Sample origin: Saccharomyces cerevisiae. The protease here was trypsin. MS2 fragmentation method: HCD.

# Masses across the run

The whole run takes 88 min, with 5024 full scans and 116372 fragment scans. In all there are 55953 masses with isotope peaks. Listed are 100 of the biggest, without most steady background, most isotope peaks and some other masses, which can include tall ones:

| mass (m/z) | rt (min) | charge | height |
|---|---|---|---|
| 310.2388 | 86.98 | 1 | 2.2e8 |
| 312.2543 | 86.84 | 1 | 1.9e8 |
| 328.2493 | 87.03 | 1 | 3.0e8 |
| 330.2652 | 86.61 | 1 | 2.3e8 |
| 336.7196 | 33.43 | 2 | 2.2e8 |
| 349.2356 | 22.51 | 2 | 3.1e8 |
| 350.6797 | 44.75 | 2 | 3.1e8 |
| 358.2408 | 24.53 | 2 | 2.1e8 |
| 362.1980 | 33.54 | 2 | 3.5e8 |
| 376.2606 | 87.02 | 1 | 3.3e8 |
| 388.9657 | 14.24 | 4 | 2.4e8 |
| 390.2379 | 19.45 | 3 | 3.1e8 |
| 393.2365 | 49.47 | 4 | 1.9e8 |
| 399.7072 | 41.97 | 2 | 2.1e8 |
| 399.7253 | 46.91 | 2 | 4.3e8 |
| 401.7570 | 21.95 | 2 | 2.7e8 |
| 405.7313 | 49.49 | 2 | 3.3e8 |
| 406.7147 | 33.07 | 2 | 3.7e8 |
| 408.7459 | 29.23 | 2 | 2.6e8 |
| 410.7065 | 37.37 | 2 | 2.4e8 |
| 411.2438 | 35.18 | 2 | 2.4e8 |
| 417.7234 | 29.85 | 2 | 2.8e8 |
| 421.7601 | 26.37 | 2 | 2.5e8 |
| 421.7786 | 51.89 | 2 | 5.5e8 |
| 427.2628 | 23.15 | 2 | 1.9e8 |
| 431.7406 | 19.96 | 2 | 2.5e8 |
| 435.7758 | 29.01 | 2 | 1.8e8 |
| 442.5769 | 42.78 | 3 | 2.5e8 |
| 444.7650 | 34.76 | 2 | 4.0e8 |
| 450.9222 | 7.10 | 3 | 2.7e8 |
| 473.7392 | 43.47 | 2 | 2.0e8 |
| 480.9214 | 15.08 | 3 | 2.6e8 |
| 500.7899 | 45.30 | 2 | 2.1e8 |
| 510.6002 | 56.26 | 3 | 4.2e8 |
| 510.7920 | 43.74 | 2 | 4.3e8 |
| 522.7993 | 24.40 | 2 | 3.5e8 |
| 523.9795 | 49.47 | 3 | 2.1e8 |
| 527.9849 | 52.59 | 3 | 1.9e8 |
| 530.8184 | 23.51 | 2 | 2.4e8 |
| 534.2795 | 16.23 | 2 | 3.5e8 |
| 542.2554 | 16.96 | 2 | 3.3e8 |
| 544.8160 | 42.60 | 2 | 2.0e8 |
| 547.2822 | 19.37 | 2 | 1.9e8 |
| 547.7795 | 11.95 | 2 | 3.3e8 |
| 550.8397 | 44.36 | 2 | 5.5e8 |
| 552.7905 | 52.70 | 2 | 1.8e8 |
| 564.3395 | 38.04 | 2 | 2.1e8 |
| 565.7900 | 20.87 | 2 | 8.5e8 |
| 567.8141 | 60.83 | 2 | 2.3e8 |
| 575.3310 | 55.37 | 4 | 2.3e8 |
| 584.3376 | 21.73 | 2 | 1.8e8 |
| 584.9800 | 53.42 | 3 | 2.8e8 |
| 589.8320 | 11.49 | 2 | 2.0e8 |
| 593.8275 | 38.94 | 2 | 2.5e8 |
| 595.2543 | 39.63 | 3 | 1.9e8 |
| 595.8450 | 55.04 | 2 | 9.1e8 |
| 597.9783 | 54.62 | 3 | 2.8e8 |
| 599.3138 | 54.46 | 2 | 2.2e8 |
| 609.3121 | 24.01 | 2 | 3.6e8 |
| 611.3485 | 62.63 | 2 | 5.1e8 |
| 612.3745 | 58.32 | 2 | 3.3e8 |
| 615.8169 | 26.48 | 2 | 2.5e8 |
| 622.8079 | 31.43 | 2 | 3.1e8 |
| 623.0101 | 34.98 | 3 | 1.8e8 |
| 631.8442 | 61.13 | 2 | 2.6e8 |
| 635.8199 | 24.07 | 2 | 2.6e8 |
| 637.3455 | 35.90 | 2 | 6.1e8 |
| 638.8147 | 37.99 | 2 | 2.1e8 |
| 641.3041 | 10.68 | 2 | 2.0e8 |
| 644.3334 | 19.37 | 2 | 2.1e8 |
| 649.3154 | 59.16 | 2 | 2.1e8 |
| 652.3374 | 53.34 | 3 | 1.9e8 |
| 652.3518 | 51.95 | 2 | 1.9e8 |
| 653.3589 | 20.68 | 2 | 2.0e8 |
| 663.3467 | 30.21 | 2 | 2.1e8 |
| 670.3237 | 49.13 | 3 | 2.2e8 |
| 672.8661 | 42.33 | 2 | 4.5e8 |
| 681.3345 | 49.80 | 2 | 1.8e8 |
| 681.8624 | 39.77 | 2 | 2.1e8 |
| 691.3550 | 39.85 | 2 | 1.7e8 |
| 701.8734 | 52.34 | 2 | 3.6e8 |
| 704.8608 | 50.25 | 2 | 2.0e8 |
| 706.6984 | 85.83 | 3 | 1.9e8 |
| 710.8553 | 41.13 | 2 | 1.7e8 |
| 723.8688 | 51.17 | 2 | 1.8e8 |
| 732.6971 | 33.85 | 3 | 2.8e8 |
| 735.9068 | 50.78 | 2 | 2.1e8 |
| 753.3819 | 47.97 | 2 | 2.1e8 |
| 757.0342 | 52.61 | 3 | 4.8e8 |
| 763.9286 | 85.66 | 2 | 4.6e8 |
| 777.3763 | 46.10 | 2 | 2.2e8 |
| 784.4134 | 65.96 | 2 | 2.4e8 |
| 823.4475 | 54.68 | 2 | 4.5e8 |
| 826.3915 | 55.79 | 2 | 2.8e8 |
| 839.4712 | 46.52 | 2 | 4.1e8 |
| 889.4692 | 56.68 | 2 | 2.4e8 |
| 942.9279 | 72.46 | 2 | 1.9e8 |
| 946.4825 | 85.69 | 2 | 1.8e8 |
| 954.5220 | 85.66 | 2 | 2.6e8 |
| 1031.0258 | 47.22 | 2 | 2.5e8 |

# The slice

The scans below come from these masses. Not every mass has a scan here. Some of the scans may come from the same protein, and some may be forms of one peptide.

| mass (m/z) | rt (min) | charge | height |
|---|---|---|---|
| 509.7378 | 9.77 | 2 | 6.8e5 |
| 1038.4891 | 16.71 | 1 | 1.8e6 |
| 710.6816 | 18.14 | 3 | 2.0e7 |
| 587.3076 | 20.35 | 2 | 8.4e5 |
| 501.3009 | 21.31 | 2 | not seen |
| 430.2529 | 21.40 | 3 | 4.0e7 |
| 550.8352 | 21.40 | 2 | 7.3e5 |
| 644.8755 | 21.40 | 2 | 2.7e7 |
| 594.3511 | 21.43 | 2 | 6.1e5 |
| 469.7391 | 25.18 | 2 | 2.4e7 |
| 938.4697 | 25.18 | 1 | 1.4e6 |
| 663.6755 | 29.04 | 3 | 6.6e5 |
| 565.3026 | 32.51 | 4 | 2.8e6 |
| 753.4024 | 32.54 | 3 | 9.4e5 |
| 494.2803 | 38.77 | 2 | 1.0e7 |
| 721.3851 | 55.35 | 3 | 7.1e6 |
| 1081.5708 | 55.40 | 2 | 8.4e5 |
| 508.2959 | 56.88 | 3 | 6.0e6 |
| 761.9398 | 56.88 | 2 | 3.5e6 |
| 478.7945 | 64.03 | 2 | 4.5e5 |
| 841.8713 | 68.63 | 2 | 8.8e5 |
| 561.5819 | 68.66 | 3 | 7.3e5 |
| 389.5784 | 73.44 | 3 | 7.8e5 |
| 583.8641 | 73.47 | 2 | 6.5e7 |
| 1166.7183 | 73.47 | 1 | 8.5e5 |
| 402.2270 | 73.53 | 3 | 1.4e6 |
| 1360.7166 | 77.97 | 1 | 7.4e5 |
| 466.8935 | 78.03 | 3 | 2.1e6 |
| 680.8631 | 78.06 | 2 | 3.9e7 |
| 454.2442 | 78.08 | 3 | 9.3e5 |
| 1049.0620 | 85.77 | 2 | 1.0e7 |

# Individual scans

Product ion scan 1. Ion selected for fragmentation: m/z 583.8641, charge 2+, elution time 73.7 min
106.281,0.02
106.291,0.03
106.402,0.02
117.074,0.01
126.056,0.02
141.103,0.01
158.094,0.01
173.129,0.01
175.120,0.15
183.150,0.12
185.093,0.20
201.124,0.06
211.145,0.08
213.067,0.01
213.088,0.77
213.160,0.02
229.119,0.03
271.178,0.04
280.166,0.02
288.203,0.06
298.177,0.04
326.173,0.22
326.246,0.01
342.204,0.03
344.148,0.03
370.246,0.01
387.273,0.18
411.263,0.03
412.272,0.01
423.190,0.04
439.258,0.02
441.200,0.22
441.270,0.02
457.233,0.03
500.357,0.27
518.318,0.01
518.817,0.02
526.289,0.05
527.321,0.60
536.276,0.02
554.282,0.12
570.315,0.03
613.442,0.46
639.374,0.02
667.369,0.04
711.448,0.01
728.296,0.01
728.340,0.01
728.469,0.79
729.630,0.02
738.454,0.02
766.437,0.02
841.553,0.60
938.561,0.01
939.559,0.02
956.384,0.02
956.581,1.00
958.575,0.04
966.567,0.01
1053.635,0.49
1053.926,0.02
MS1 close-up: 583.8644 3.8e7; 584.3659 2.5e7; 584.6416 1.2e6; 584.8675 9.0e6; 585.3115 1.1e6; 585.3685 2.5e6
Best candidate: IPDIDLIVIR (0.99)
Protein: Isocitrate dehydrogenase [NAD] subunit 1, mitochondrial (IDH1, P28834)
Peak labels: 175.120 (y1); 288.203 (y2); 387.273 (y3); 500.357 (y4); 613.442 (y5); 728.469 (y6); 841.553 (y7); 956.581 (y8); 1053.635 (y9); 527.321 (y9^2); 211.145 (b2); 326.173 (b3); 439.258 (b4); 554.282 (b5); 667.369 (b6); 158.094 (y1-NH3); 271.178 (y2-NH3); 370.246 (y3-NH3); 711.448 (y6-NH3); 412.272 (y7-H2O^2); 939.559 (y8-NH3); 518.318 (y9-H2O^2); 536.276 (b5-H2O); 183.150 (a2); 298.177 (a3); 411.263 (a4); 526.289 (a5); 639.374 (a6); 185.093 (internal-PD-CO); 201.124 (internal-DI-CO); 213.088 (internal-PD); 213.160 (internal-IV); 229.119 (internal-DI); 326.246 (internal-LIV); 342.204 (internal-IDL); 344.148 (internal-DID); 441.200 (internal-PDID); 441.270 (internal-DLIV); 457.233 (internal-DIDL)

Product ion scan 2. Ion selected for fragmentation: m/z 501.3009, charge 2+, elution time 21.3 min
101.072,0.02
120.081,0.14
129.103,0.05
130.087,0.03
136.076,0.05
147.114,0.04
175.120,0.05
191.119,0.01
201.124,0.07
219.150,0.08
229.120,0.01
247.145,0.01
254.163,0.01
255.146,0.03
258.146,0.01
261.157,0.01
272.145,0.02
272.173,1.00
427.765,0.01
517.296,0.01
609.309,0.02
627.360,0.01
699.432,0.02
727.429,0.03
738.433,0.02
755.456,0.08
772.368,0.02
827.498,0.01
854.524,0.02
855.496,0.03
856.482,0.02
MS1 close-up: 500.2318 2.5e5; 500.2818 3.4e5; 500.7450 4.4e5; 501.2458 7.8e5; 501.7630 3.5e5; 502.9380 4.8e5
Best candidate: FVNRPLQK (0.99)
Protein: Alpha-ketoglutarate dehydrogenase subunit 4, mitochondrial (YMR31, P19955)
Peak labels: 147.114 (y1); 755.456 (y6); 854.524 (y7); 427.765 (y7^2); 247.145 (b2); 517.296 (b4); 727.429 (b6); 855.496 (b7); 129.103 (y1-H2O); 130.087 (y1-NH3); 258.146 (y2-NH3); 738.433 (y6-NH3); 219.150 (a2); 699.432 (a6); 827.498 (a7); 101.072 (Imm-Q); 120.081 (Imm-F)

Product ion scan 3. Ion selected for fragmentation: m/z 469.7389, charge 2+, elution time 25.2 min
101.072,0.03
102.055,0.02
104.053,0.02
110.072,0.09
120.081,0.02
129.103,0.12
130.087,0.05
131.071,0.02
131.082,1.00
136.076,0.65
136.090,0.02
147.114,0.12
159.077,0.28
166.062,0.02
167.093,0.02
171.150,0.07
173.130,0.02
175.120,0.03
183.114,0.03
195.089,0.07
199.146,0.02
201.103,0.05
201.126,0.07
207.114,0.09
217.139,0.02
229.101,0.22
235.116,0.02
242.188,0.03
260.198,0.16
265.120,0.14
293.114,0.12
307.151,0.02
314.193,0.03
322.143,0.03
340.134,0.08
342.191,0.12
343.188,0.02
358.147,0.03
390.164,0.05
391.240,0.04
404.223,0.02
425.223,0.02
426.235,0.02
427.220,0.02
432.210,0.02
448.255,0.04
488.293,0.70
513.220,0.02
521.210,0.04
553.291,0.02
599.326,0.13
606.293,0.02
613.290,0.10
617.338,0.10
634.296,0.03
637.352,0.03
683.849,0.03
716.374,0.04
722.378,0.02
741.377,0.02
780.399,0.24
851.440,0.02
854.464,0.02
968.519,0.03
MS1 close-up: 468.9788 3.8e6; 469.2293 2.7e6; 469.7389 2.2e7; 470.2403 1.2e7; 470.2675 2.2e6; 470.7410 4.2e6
Best candidate: SAYEPMIK (0.99)
Protein: Alpha-ketoglutarate dehydrogenase subunit 4, mitochondrial (YMR31, P19955)
Peak labels: 147.114 (y1); 260.198 (y2); 391.240 (y3); 488.293 (y4); 617.338 (y5); 780.399 (y6); 851.440 (y7); 159.077 (b2); 322.143 (b3); 129.103 (y1-H2O); 130.087 (y1-NH3); 242.188 (y2-H2O); 599.326 (y5-H2O); 131.082 (a2); 229.101 (internal-PM); 265.120 (internal-YE-CO); 293.114 (internal-YE); 340.134 (internal-EPM-H2O); 358.147 (internal-EPM); 521.210 (internal-YEPM); 102.055 (Imm-E); 104.053 (Imm-M); 136.076 (Imm-Y)

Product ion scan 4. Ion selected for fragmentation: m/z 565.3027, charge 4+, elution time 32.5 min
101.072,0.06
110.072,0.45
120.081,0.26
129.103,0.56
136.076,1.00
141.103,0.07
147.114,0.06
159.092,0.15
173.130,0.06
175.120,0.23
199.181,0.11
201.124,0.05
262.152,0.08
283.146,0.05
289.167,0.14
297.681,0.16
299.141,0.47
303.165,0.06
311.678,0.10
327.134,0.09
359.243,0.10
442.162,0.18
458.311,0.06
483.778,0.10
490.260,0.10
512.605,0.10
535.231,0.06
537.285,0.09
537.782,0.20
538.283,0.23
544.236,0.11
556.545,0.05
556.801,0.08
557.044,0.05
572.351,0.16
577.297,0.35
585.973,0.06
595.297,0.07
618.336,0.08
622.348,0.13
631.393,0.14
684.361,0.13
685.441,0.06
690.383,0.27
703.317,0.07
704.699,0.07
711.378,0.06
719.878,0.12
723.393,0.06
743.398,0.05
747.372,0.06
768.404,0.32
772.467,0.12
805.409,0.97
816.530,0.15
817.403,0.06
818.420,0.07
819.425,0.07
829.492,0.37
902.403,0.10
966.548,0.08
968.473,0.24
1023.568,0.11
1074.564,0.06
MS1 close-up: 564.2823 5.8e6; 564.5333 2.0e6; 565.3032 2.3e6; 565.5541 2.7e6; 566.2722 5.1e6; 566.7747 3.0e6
Best candidate: KGLWHTPADQTGHGSLNVALR (0.99)
Protein: Isocitrate dehydrogenase [NAD] subunit 1, mitochondrial (IDH1, P28834)
Peak labels: 175.120 (y1); 359.243 (y3); 458.311 (y4); 572.351 (y5); 685.441 (y6); 772.467 (y7); 829.492 (y8); 966.548 (y9); 483.778 (y9^2); 1023.568 (y10); 684.361 (y13^2); 719.878 (y14^2); 768.404 (y15^2); 512.605 (y15^3); 622.348 (b5); 311.678 (b5^2); 723.393 (b6); 618.336 (y12-NH3^2); 141.103 (b3-H2O^2); 303.165 (b5-NH3^2); 538.283 (internal-LWHT); 101.072 (Imm-Q); 110.072 (Imm-H); 159.092 (Imm-W)

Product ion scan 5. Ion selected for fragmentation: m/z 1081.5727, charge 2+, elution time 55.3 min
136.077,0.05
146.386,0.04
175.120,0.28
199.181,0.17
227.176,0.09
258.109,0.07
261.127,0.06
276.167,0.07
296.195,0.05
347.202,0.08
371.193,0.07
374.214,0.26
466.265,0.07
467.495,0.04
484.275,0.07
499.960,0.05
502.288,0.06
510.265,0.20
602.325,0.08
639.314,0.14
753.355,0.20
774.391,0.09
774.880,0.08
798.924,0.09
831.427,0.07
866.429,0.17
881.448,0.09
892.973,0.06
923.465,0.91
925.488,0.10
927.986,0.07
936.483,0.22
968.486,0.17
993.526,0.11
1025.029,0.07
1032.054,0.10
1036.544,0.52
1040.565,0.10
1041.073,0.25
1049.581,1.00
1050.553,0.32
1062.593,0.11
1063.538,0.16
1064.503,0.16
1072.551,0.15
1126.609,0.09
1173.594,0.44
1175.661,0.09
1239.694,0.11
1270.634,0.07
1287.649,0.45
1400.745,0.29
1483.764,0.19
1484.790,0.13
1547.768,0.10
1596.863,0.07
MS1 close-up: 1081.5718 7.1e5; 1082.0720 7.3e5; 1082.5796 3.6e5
Best candidate: ILSSTLM(+15.99)LNHLGLNEYATR (0.99)
Protein: Isocitrate dehydrogenase [NAD] subunit 1, mitochondrial (IDH1, P28834)
Peak labels: 175.120 (y1); 276.167 (y2); 347.202 (y3); 510.265 (y4); 639.314 (y5); 753.355 (y6); 866.429 (y7); 923.465 (y8); 1036.544 (y9); 1173.594 (y10); 1287.649 (y11); 1400.745 (y12); 1547.768 (y13); 774.391 (y13^2); 881.448 (y15^2); 968.486 (y17^2); 1025.029 (y18^2); 227.176 (b2); 502.288 (b5); 1126.609 (b10); 1239.694 (b11); 1270.634 (y11-NH3); 1483.764 (y13-CH4SO); 1596.863 (y14-CH4SO); 936.483 (y17-CH4SO^2); 296.195 (b3-H2O); 484.275 (b5-H2O); 1062.593 (b10-CH4SO); 199.181 (a2); 1072.551 (precursor-H2O^2); 261.127 (internal-LM(+15.99)); 374.214 (internal-LM(+15.99)L); 136.077 (Imm-Y)

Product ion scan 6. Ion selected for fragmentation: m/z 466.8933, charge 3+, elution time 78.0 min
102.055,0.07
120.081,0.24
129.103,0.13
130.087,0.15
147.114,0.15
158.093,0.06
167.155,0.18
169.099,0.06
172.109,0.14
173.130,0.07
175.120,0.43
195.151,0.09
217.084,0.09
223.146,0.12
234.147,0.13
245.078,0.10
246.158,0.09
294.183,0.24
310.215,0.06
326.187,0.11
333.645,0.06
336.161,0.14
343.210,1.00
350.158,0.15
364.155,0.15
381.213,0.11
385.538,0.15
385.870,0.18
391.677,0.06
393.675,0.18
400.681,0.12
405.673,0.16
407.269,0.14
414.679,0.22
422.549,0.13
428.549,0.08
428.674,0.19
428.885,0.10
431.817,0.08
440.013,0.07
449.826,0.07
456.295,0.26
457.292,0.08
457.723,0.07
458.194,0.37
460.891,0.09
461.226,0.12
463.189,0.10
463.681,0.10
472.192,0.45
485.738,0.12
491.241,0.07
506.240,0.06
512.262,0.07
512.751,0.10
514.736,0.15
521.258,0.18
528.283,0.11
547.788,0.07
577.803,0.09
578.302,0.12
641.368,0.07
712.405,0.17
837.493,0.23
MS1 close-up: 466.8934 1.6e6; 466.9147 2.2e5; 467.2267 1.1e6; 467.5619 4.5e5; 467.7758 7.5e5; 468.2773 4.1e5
Best candidate: DELASIFELPAR with a calcium ion in place of two protons (+37.947 Da) (unlocalised) (0.90)
Protein: Alpha-ketoglutarate dehydrogenase subunit 4, mitochondrial (YMR31, P19955)
Peak labels: 175.120 (y1); 246.158 (y2); 343.210 (y3); 172.109 (y3^2); 456.295 (y4); 485.738 (y8^2); 521.258 (y9^2); 577.803 (y10^2); 385.538 (y10^3); 428.549 (y11^3); 245.078 (b2); 158.093 (y1-NH3); 326.187 (y3-NH3); 217.084 (a2); 460.891 (precursor-H2O^3); 102.055 (Imm-E); 120.081 (Imm-F); 385.870 (y10^3 isotope); 428.885 (y11^3 isotope); 461.226 (precursor-H2O^3 isotope); 578.302 (y10^2 isotope)

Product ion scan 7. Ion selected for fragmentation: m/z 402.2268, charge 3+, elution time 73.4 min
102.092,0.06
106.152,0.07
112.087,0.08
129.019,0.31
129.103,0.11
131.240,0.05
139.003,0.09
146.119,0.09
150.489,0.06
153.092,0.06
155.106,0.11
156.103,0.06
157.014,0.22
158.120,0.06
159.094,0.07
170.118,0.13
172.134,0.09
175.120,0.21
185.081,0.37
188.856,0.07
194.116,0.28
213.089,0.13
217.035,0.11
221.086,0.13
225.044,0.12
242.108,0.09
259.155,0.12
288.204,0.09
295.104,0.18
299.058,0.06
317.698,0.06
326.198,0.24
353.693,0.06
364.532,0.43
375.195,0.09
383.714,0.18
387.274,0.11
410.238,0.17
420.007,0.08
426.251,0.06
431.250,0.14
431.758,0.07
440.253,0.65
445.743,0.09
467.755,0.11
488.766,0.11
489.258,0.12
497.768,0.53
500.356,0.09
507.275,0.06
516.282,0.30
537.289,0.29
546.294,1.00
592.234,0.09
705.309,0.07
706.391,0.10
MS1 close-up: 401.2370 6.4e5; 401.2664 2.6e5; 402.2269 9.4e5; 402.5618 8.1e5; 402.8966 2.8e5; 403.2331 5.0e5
Against scan 1, the neutral mass is about 37.94 Da heavier. The peaks in common include scan 1's y1, y2, y3 and y4. Moved by the same mass, divided by the ion's charge: that scan's b5 to 592.234, b6 to 705.309, y9^2 to 546.294.
Best candidate: IPDIDLIVIR and a calcium ion in place of two protons (+37.947 Da), position not fixed by the fragments (0.90)
Protein: Isocitrate dehydrogenase [NAD] subunit 1, mitochondrial (IDH1, P28834)
Peak labels: 175.120 (y1); 288.204 (y2); 387.274 (y3); 500.356 (y4); 383.714 (y6^2); 440.253 (y7^2); 497.768 (y8^2); 546.294 (y9^2); 364.532 (y9^3); 592.234 (b5); 705.309 (b6); 375.195 (y6-NH3^2); 431.250 (y7-H2O^2); 488.766 (y8-H2O^2); 489.258 (y8-NH3^2); 537.289 (y9-H2O^2); 213.089 (internal-PD); 112.087 (Imm-R-NH3)

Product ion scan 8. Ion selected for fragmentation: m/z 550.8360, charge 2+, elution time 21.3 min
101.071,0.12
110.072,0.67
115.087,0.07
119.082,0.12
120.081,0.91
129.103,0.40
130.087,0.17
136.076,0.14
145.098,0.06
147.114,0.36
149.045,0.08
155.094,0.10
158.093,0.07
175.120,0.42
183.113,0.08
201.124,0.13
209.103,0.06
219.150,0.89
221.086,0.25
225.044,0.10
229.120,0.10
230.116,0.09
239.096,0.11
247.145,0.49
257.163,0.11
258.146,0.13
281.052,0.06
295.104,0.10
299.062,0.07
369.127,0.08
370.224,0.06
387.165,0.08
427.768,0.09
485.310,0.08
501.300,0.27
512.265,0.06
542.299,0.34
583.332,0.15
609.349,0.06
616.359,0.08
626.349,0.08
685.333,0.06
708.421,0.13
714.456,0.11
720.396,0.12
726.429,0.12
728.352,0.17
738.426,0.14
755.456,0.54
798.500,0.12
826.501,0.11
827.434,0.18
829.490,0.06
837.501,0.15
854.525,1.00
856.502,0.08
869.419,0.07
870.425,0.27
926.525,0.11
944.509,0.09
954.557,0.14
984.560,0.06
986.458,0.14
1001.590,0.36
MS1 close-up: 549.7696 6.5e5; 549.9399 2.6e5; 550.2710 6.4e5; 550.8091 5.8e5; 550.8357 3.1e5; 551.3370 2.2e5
Compared with scan 2, the neutral mass is about 99.07 Da heavier. Shared peaks include scan 2's y1, y6, y7 and y7^2. Shifted by that mass: that scan's b4 to 616.359 (b5 here), b6 to 826.501 (b7 here), b7 to 954.557 (b8 here).
Best candidate: VFVNRPLQK (0.99)
Protein: Alpha-ketoglutarate dehydrogenase subunit 4, mitochondrial (YMR31, P19955)
Peak labels: 147.114 (y1); 485.310 (y4); 755.456 (y6); 854.525 (y7); 427.768 (y7^2); 1001.590 (y8); 501.300 (y8^2); 247.145 (b2); 616.359 (b5); 826.501 (b7); 954.557 (b8); 129.103 (y1-H2O); 130.087 (y1-NH3); 257.163 (y2-H2O); 258.146 (y2-NH3); 738.426 (y6-NH3); 837.501 (y7-NH3); 984.560 (y8-NH3); 219.150 (a2); 798.500 (a7); 370.224 (internal-VNR); 101.071 (Imm-Q); 120.081 (Imm-F)

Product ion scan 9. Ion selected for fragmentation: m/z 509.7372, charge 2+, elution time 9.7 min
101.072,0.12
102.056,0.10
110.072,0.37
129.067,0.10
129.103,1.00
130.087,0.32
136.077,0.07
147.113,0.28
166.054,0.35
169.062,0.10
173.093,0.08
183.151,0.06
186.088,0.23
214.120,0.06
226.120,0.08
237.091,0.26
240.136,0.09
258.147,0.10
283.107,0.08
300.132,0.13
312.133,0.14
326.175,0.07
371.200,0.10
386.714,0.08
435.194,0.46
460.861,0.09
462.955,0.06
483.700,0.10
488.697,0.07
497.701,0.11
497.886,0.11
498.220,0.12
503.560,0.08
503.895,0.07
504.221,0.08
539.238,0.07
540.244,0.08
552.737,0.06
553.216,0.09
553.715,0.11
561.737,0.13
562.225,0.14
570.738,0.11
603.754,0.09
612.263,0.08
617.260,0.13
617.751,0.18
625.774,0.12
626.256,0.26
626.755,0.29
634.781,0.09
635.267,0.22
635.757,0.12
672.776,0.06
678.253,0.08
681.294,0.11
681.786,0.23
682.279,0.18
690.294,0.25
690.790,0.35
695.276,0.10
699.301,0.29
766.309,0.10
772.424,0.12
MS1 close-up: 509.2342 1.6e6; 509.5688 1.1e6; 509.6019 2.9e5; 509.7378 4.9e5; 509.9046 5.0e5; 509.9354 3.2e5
Best candidate: GQNVANPTAM(+15.99) (0.99)
Protein: Isocitrate dehydrogenase [NAD] subunit 1, mitochondrial (IDH1, P28834)
Peak labels: 166.054 (y1); 237.091 (y2); 435.194 (y4); 186.088 (b2); 300.132 (b3); 102.056 (y1-CH4SO); 173.093 (y2-CH4SO); 169.062 (b2-NH3); 283.107 (b3-NH3); 101.072 (Imm-Q)

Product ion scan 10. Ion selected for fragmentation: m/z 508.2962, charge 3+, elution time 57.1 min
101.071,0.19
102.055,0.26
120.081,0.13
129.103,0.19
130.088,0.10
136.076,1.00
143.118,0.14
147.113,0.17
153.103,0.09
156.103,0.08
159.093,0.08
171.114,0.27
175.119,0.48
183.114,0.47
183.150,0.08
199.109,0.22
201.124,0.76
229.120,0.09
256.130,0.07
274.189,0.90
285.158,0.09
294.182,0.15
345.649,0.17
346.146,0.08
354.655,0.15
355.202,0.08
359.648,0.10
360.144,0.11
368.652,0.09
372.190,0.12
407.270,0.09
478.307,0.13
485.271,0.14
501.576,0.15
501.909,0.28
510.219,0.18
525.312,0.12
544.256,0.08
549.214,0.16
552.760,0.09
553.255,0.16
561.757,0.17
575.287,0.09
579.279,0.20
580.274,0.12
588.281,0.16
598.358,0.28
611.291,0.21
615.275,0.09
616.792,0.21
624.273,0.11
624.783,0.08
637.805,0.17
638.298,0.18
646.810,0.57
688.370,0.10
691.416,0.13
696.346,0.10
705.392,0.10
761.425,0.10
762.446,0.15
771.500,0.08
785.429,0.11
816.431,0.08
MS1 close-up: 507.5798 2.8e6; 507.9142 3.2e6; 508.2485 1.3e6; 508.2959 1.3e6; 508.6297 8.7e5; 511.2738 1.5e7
Best candidate: KQLDIYANVALFK (0.99)
Protein: Isocitrate dehydrogenase [NAD] subunit 1, mitochondrial (IDH1, P28834)
Peak labels: 147.113 (y1); 294.182 (y2); 407.270 (y3); 478.307 (y4); 691.416 (y6); 762.446 (y7); 485.271 (b4); 598.358 (b5); 761.425 (b6); 129.103 (y1-H2O); 130.088 (y1-NH3); 285.158 (internal-ANV); 101.071 (Imm-Q); 120.081 (Imm-F); 136.076 (Imm-Y)

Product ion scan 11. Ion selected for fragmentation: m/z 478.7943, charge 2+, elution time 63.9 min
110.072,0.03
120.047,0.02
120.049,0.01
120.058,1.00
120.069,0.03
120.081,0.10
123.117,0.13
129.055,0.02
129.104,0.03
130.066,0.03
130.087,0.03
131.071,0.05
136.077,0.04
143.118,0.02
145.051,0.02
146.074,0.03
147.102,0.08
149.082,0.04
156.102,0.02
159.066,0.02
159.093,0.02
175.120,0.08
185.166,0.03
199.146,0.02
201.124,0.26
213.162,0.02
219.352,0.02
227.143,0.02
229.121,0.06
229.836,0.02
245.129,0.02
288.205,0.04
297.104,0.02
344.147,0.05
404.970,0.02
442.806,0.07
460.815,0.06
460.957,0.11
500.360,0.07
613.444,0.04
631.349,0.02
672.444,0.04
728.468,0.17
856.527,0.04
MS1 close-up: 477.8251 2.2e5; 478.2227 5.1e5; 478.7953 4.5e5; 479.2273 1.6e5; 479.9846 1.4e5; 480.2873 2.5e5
Against scan 1, this peptide measures about 210.14 Da lighter. Recurring here: that scan's y1, y2, y4, y5 and y6. Moved by the same mass: that scan's b4 to 229.121 (b2 here), b5 to 344.147 (b3 here).
Best candidate: DIDLIVIR (0.98)
Protein: Isocitrate dehydrogenase [NAD] subunit 1, mitochondrial (IDH1, P28834)
Peak labels: 175.120 (y1); 288.205 (y2); 500.360 (y4); 613.444 (y5); 728.468 (y6); 229.121 (b2); 344.147 (b3); 201.124 (a2)

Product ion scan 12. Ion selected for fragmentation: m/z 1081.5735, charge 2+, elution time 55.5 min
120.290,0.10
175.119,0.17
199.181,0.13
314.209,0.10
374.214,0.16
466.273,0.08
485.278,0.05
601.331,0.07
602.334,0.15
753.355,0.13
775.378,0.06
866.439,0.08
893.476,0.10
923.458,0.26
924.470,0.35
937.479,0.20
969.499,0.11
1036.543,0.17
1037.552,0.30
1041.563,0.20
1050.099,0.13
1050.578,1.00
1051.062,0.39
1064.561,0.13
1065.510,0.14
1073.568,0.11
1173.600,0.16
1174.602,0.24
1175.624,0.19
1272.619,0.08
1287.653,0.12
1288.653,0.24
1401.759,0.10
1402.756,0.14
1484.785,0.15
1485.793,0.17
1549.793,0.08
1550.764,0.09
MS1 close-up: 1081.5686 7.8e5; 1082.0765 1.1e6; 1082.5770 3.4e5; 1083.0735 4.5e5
Same precursor as scan 5 and at about the same time. Recurring here: that scan's y1, y6, y7, y8, y9, y10 and y11.
Best candidate: ILSSTLM(+15.99)LNHLGLNEYATR (0.90)
Protein: Isocitrate dehydrogenase [NAD] subunit 1, mitochondrial (IDH1, P28834)
Peak labels: 175.119 (y1); 753.355 (y6); 866.439 (y7); 923.458 (y8); 1036.543 (y9); 1173.600 (y10); 1287.653 (y11); 314.209 (b3); 199.181 (a2)

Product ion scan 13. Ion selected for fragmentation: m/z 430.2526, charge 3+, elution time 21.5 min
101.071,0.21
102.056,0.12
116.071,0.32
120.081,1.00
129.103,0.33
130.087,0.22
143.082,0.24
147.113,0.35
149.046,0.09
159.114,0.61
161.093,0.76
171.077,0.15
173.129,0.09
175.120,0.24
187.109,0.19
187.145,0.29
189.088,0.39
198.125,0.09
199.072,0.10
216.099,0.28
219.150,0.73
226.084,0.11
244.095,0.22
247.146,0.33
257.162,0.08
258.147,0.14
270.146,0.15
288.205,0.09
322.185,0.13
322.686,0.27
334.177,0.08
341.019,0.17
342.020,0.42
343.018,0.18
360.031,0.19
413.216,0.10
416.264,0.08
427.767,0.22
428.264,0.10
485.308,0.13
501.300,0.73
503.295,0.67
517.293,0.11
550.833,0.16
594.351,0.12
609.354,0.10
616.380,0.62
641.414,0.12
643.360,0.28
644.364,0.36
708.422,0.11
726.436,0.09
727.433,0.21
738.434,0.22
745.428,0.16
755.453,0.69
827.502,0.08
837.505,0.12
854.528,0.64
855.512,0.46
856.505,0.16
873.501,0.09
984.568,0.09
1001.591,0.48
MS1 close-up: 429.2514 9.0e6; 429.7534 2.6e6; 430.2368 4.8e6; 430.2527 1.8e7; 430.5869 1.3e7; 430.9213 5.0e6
Relative to scan 8, this peptide measures about 188.08 Da heavier. The two peak together, so the shorter may have broken off the longer in the ion source. Shared peaks include that scan's y1, y4, y6, y7, y7^2, y8 and y8^2.
Best candidate: TSVFVNRPLQK (0.99)
Protein: Alpha-ketoglutarate dehydrogenase subunit 4, mitochondrial (YMR31, P19955)
Peak labels: 147.113 (y1); 485.308 (y4); 641.414 (y5); 755.453 (y6); 854.528 (y7); 427.767 (y7^2); 1001.591 (y8); 501.300 (y8^2); 550.833 (y9^2); 594.351 (y10^2); 189.088 (b2); 129.103 (y1-H2O); 130.087 (y1-NH3); 257.162 (y2-H2O); 258.147 (y2-NH3); 738.434 (y6-NH3); 837.505 (y7-NH3); 984.568 (y8-NH3); 171.077 (b2-H2O); 270.146 (b3-H2O); 161.093 (a2); 159.114 (internal-SV-CO); 187.109 (internal-SV); 219.150 (internal-VF-CO); 247.146 (internal-VF); 334.177 (internal-SVF); 517.293 (internal-FVNR); 101.071 (Imm-Q); 120.081 (Imm-F)

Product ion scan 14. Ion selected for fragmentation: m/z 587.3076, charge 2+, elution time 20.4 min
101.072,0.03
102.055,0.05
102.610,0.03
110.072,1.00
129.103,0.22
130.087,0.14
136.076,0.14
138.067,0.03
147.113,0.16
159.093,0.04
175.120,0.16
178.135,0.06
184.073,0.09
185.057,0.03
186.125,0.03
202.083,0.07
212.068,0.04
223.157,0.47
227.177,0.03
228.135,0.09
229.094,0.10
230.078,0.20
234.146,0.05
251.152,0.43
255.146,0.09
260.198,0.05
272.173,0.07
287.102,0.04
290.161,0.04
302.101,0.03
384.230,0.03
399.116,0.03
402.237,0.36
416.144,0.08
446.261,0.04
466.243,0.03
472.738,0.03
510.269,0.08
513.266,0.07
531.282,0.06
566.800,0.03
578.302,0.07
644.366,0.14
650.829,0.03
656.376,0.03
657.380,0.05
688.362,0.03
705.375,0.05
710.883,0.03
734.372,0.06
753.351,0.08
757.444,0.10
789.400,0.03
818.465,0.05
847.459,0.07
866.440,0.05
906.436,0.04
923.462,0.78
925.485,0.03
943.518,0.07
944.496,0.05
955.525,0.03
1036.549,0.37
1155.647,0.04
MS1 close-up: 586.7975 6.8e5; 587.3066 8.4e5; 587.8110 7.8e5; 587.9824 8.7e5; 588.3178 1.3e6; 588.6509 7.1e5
Against scan 5, this peptide measures about 988.53 Da lighter. Shared peaks include scan 5's y1, y4, y6, y7, y8 and y9.
Best candidate: HLGLNEYATR (0.99)
Protein: Isocitrate dehydrogenase [NAD] subunit 1, mitochondrial (IDH1, P28834)
Peak labels: 175.120 (y1); 510.269 (y4); 753.351 (y6); 866.440 (y7); 923.462 (y8); 1036.549 (y9); 251.152 (b2); 906.436 (y8-NH3); 290.161 (b3-H2O); 223.157 (a2); 578.302 (precursor-H2O^2); 228.135 (internal-LN); 102.055 (Imm-E); 110.072 (Imm-H); 136.076 (Imm-Y)

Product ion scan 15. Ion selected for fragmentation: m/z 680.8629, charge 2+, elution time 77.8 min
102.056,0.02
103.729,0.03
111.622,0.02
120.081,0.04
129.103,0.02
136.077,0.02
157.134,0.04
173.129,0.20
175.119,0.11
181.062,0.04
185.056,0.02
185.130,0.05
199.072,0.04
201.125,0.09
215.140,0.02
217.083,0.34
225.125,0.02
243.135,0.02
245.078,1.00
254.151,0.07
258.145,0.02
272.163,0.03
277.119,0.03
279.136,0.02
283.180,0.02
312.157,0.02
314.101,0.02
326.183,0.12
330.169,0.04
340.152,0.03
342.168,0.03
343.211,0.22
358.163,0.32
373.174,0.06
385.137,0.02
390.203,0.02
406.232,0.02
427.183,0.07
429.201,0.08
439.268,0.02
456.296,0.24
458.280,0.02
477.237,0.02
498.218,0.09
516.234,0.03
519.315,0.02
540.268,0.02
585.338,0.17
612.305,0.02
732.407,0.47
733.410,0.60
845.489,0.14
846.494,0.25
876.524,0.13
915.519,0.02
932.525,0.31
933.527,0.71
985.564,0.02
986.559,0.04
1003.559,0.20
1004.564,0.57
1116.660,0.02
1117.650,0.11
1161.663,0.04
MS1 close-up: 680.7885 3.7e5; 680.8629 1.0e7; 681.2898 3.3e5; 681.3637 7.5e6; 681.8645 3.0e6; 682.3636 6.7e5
Against scan 6, this peptide measures about 37.95 Da lighter. Recurring here: that scan's b2, y1, y3 and y4.
Best candidate: DELASIFELPAR (0.99)
Protein: Alpha-ketoglutarate dehydrogenase subunit 4, mitochondrial (YMR31, P19955)
Peak labels: 175.119 (y1); 343.211 (y3); 456.296 (y4); 585.338 (y5); 732.407 (y6); 845.489 (y7); 932.525 (y8); 1003.559 (y9); 245.078 (b2); 358.163 (b3); 429.201 (b4); 516.234 (b5); 326.183 (y3-NH3); 439.268 (y4-NH3); 340.152 (b3-H2O); 498.218 (b5-H2O); 217.083 (a2); 330.169 (a3); 157.134 (internal-LA-CO); 173.129 (internal-SI-CO); 185.130 (internal-LA); 201.125 (internal-SI); 215.140 (internal-EL-CO); 225.125 (internal-EL-H2O); 243.135 (internal-EL); 254.151 (internal-LAS-H2O); 272.163 (internal-LAS); 277.119 (internal-FE); 390.203 (internal-IFE); 477.237 (internal-SIFE); 102.056 (Imm-E); 120.081 (Imm-F)

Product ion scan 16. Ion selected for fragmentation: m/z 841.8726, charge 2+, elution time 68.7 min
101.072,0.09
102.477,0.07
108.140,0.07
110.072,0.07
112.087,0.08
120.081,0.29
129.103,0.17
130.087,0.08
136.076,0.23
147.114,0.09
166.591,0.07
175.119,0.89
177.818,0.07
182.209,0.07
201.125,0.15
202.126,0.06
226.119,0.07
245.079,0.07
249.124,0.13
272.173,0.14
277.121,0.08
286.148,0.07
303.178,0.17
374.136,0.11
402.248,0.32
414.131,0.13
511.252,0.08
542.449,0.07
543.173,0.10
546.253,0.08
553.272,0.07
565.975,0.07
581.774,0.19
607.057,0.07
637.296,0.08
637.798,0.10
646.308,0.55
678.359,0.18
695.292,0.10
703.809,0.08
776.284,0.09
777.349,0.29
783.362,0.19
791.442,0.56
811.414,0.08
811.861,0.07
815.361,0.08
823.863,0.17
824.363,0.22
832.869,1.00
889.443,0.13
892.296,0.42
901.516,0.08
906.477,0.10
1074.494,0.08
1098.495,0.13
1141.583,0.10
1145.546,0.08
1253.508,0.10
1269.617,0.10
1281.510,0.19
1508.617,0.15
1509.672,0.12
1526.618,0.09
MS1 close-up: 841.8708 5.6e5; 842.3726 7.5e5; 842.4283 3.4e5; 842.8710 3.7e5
Best candidate: EFDEAYDLFEVQR, carrying a sodium ion in place of a proton (+21.982 Da) at an undetermined site (0.90)
Protein: Cytochrome c oxidase subunit 6, mitochondrial (COX6, P00427)
Peak labels: 175.119 (y1); 303.178 (y2); 402.248 (y3); 678.359 (y5); 791.442 (y6); 906.477 (y7); 1269.617 (y10); 703.809 (y11^2); 777.349 (y12^2); 277.121 (b2); 414.131 (b3); 543.173 (b4); 892.296 (b7); 1281.510 (b10); 1508.617 (b12); 286.148 (y2-NH3); 889.443 (y7-NH3); 695.292 (y11-NH3^2); 249.124 (a2); 1253.508 (a10); 832.869 (precursor-H2O^2); 101.072 (Imm-Q); 112.087 (Imm-R-NH3); 120.081 (Imm-F); 136.076 (Imm-Y)

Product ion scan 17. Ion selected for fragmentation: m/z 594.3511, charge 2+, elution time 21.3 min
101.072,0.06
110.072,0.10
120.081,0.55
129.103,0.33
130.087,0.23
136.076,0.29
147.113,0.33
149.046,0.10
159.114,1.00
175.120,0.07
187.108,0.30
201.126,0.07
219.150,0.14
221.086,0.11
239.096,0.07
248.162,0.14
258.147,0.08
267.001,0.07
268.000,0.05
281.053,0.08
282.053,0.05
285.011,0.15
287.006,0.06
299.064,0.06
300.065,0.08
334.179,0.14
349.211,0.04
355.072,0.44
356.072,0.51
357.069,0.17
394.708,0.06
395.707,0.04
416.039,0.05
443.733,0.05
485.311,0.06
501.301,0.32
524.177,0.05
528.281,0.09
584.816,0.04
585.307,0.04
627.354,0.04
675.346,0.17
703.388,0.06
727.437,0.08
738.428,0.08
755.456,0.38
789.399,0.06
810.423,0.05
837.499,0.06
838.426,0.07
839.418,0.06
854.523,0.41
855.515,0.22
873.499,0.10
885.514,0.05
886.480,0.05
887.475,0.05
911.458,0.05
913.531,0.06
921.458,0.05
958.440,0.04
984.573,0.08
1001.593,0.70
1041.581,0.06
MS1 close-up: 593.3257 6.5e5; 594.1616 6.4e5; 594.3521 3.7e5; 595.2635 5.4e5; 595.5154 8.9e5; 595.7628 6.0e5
Against scan 8, the neutral mass is about 87.03 Da heavier. The two peak together, so the shorter may have broken off the longer in the ion source. The peaks in common include that scan's y1, y4, y6, y7, y8 and y8^2. Shifted by that mass: that scan's b2 to 334.179 (b3 here), b5 to 703.388 (b6 here), b7 to 913.531 (b8 here), b8 to 1041.581 (b9 here).
Best candidate: SVFVNRPLQK (0.99)
Protein: Alpha-ketoglutarate dehydrogenase subunit 4, mitochondrial (YMR31, P19955)
Peak labels: 147.113 (y1); 485.311 (y4); 755.456 (y6); 854.523 (y7); 1001.593 (y8); 501.301 (y8^2); 187.108 (b2); 334.179 (b3); 703.388 (b6); 913.531 (b8); 1041.581 (b9); 129.103 (y1-H2O); 130.087 (y1-NH3); 258.147 (y2-NH3); 738.428 (y6-NH3); 837.499 (y7-NH3); 984.573 (y8-NH3); 159.114 (a2); 101.072 (Imm-Q); 120.081 (Imm-F)

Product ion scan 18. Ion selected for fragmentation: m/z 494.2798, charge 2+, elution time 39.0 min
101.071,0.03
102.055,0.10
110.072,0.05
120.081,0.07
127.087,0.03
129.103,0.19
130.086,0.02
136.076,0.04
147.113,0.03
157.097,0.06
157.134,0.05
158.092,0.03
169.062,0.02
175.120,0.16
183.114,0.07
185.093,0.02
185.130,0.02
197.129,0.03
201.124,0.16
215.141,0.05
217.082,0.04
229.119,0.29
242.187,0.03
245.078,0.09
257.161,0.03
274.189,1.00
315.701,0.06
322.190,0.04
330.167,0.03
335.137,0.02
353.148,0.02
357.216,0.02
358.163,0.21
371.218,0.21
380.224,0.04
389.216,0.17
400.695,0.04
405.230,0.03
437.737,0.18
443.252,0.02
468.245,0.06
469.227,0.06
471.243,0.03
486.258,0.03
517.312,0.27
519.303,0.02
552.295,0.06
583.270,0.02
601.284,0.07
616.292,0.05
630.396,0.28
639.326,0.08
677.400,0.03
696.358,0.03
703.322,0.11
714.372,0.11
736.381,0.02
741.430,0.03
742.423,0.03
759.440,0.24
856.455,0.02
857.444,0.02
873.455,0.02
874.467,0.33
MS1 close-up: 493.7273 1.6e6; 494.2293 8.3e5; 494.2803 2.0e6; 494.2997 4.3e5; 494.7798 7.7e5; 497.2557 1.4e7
Best candidate: LDELKDVR (0.99)
Protein: Cytochrome c oxidase subunit 6, mitochondrial (COX6, P00427)
Peak labels: 175.120 (y1); 274.189 (y2); 389.216 (y3); 517.312 (y4); 630.396 (y5); 315.701 (y5^2); 759.440 (y6); 380.224 (y6^2); 874.467 (y7); 437.737 (y7^2); 229.119 (b2); 358.163 (b3); 471.243 (b4); 714.372 (b6); 158.092 (y1-NH3); 257.161 (y2-NH3); 741.430 (y6-H2O); 371.218 (y6-H2O^2); 856.455 (y7-H2O); 857.444 (y7-NH3); 696.358 (b6-H2O); 201.124 (a2); 330.167 (a3); 443.252 (a4); 217.082 (internal-DE-CO); 242.187 (internal-LK); 245.078 (internal-DE); 357.216 (internal-LKD); 486.258 (internal-DELK); 102.055 (Imm-E)

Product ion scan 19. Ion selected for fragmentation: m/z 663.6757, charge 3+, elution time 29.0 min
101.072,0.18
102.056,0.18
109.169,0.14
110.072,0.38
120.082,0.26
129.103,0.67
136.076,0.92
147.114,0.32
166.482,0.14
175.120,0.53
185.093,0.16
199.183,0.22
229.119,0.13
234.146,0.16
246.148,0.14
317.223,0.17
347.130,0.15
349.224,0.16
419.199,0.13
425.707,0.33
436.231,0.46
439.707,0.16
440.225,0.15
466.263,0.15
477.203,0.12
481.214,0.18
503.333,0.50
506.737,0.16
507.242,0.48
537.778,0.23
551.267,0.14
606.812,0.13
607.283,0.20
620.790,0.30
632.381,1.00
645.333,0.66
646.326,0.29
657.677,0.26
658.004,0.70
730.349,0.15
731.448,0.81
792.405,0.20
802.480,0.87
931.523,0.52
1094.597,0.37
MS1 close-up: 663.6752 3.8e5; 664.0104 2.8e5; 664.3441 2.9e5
Best candidate: QTDHKEGVYEAVESLKR (0.90)
Protein: Isocitrate dehydrogenase [NAD] subunit 1, mitochondrial (IDH1, P28834)
Peak labels: 175.120 (y1); 503.333 (y4); 632.381 (y5); 731.448 (y6); 802.480 (y7); 931.523 (y8); 466.263 (y8^2); 1094.597 (y9); 439.707 (b8-NH3^2); 620.790 (b11-H2O^2); 101.072 (a1); 657.677 (precursor-H2O^3); 658.004 (precursor-NH3^3); 229.119 (internal-VE); 102.056 (Imm-E); 110.072 (Imm-H); 136.076 (Imm-Y)

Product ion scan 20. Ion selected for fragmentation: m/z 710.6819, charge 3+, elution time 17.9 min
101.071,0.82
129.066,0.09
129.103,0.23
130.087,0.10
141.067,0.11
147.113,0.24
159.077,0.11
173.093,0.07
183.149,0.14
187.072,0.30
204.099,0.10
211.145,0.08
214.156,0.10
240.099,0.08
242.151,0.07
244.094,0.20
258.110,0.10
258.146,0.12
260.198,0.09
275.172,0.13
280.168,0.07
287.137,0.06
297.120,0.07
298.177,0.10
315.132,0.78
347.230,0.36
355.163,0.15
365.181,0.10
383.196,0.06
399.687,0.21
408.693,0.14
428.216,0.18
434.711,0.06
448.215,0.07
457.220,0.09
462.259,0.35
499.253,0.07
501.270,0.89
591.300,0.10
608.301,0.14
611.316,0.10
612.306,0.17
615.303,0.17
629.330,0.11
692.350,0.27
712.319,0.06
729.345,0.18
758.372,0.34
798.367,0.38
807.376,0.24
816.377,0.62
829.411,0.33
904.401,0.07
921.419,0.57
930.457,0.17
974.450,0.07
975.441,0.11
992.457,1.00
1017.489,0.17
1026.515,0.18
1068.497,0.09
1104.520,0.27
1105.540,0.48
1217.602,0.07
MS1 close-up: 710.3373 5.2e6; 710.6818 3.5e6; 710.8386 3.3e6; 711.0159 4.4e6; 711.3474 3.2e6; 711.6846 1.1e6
Best candidate: no reliable match

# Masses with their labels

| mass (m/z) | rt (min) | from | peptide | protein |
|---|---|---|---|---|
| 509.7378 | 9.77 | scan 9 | GQNVANPTAM(+15.99) | IDH1 |
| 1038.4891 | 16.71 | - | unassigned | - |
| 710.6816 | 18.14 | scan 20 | unassigned | - |
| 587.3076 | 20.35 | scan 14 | HLGLNEYATR | IDH1 |
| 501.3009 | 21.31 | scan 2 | FVNRPLQK | YMR31 |
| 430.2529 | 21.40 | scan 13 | TSVFVNRPLQK | YMR31 |
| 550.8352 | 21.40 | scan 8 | VFVNRPLQK | YMR31 |
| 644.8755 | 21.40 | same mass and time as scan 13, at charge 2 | TSVFVNRPLQK | YMR31 |
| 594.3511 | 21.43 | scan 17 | SVFVNRPLQK | YMR31 |
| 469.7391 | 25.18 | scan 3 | SAYEPMIK | YMR31 |
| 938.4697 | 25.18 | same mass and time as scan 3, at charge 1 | SAYEPMIK | YMR31 |
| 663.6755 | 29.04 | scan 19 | QTDHKEGVYEAVESLKR | IDH1 |
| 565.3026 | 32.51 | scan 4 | KGLWHTPADQTGHGSLNVALR | IDH1 |
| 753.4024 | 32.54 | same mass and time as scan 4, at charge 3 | KGLWHTPADQTGHGSLNVALR | IDH1 |
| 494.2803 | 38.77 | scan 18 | LDELKDVR | COX6 |
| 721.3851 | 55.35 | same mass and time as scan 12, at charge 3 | ILSSTLM(+15.99)LNHLGLNEYATR | IDH1 |
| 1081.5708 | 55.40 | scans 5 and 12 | ILSSTLM(+15.99)LNHLGLNEYATR | IDH1 |
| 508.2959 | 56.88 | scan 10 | KQLDIYANVALFK | IDH1 |
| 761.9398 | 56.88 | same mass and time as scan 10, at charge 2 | KQLDIYANVALFK | IDH1 |
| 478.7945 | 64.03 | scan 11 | DIDLIVIR | IDH1 |
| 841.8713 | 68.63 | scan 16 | EFDEAYDLFEVQR + a sodium ion in place of a proton (+21.982 Da) (site open) | COX6 |
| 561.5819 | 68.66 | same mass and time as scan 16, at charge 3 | EFDEAYDLFEVQR with a sodium ion in place of a proton (+21.982 Da) (unlocalised) | COX6 |
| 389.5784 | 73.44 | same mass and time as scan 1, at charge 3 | IPDIDLIVIR | IDH1 |
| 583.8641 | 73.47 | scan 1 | IPDIDLIVIR | IDH1 |
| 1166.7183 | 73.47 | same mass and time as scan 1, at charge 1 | IPDIDLIVIR | IDH1 |
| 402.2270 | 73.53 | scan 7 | IPDIDLIVIR and a calcium ion in place of two protons (+37.947 Da), position not fixed by the fragments | IDH1 |
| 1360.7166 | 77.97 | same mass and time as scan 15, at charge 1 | DELASIFELPAR | YMR31 |
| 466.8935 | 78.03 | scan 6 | DELASIFELPAR + a calcium ion in place of two protons (+37.947 Da) (site open) | YMR31 |
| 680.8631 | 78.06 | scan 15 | DELASIFELPAR | YMR31 |
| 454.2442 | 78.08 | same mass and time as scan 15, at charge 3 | DELASIFELPAR | YMR31 |
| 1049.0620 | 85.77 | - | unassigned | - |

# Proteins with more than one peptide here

- Scans 1, 4, 5, 7, 9, 10, 11, 12, 14 and 19: 8 peptides of Isocitrate dehydrogenase [NAD] subunit 1, mitochondrial (IDH1, P28834). These scans cover residues 67-83, 89-122, 131-140 and 293-321 of its 360 residues.
- Scans 2, 3, 6, 8, 13, 15 and 17: 6 peptides of Alpha-ketoglutarate dehydrogenase subunit 4, mitochondrial (YMR31, P19955). These scans cover residues 11-18 and 81-103 of its 123 residues.
- Scans 16 and 18: 2 peptides of Cytochrome c oxidase subunit 6, mitochondrial (COX6, P00427). These scans cover residues 59-71 and 125-132 of its 148 residues.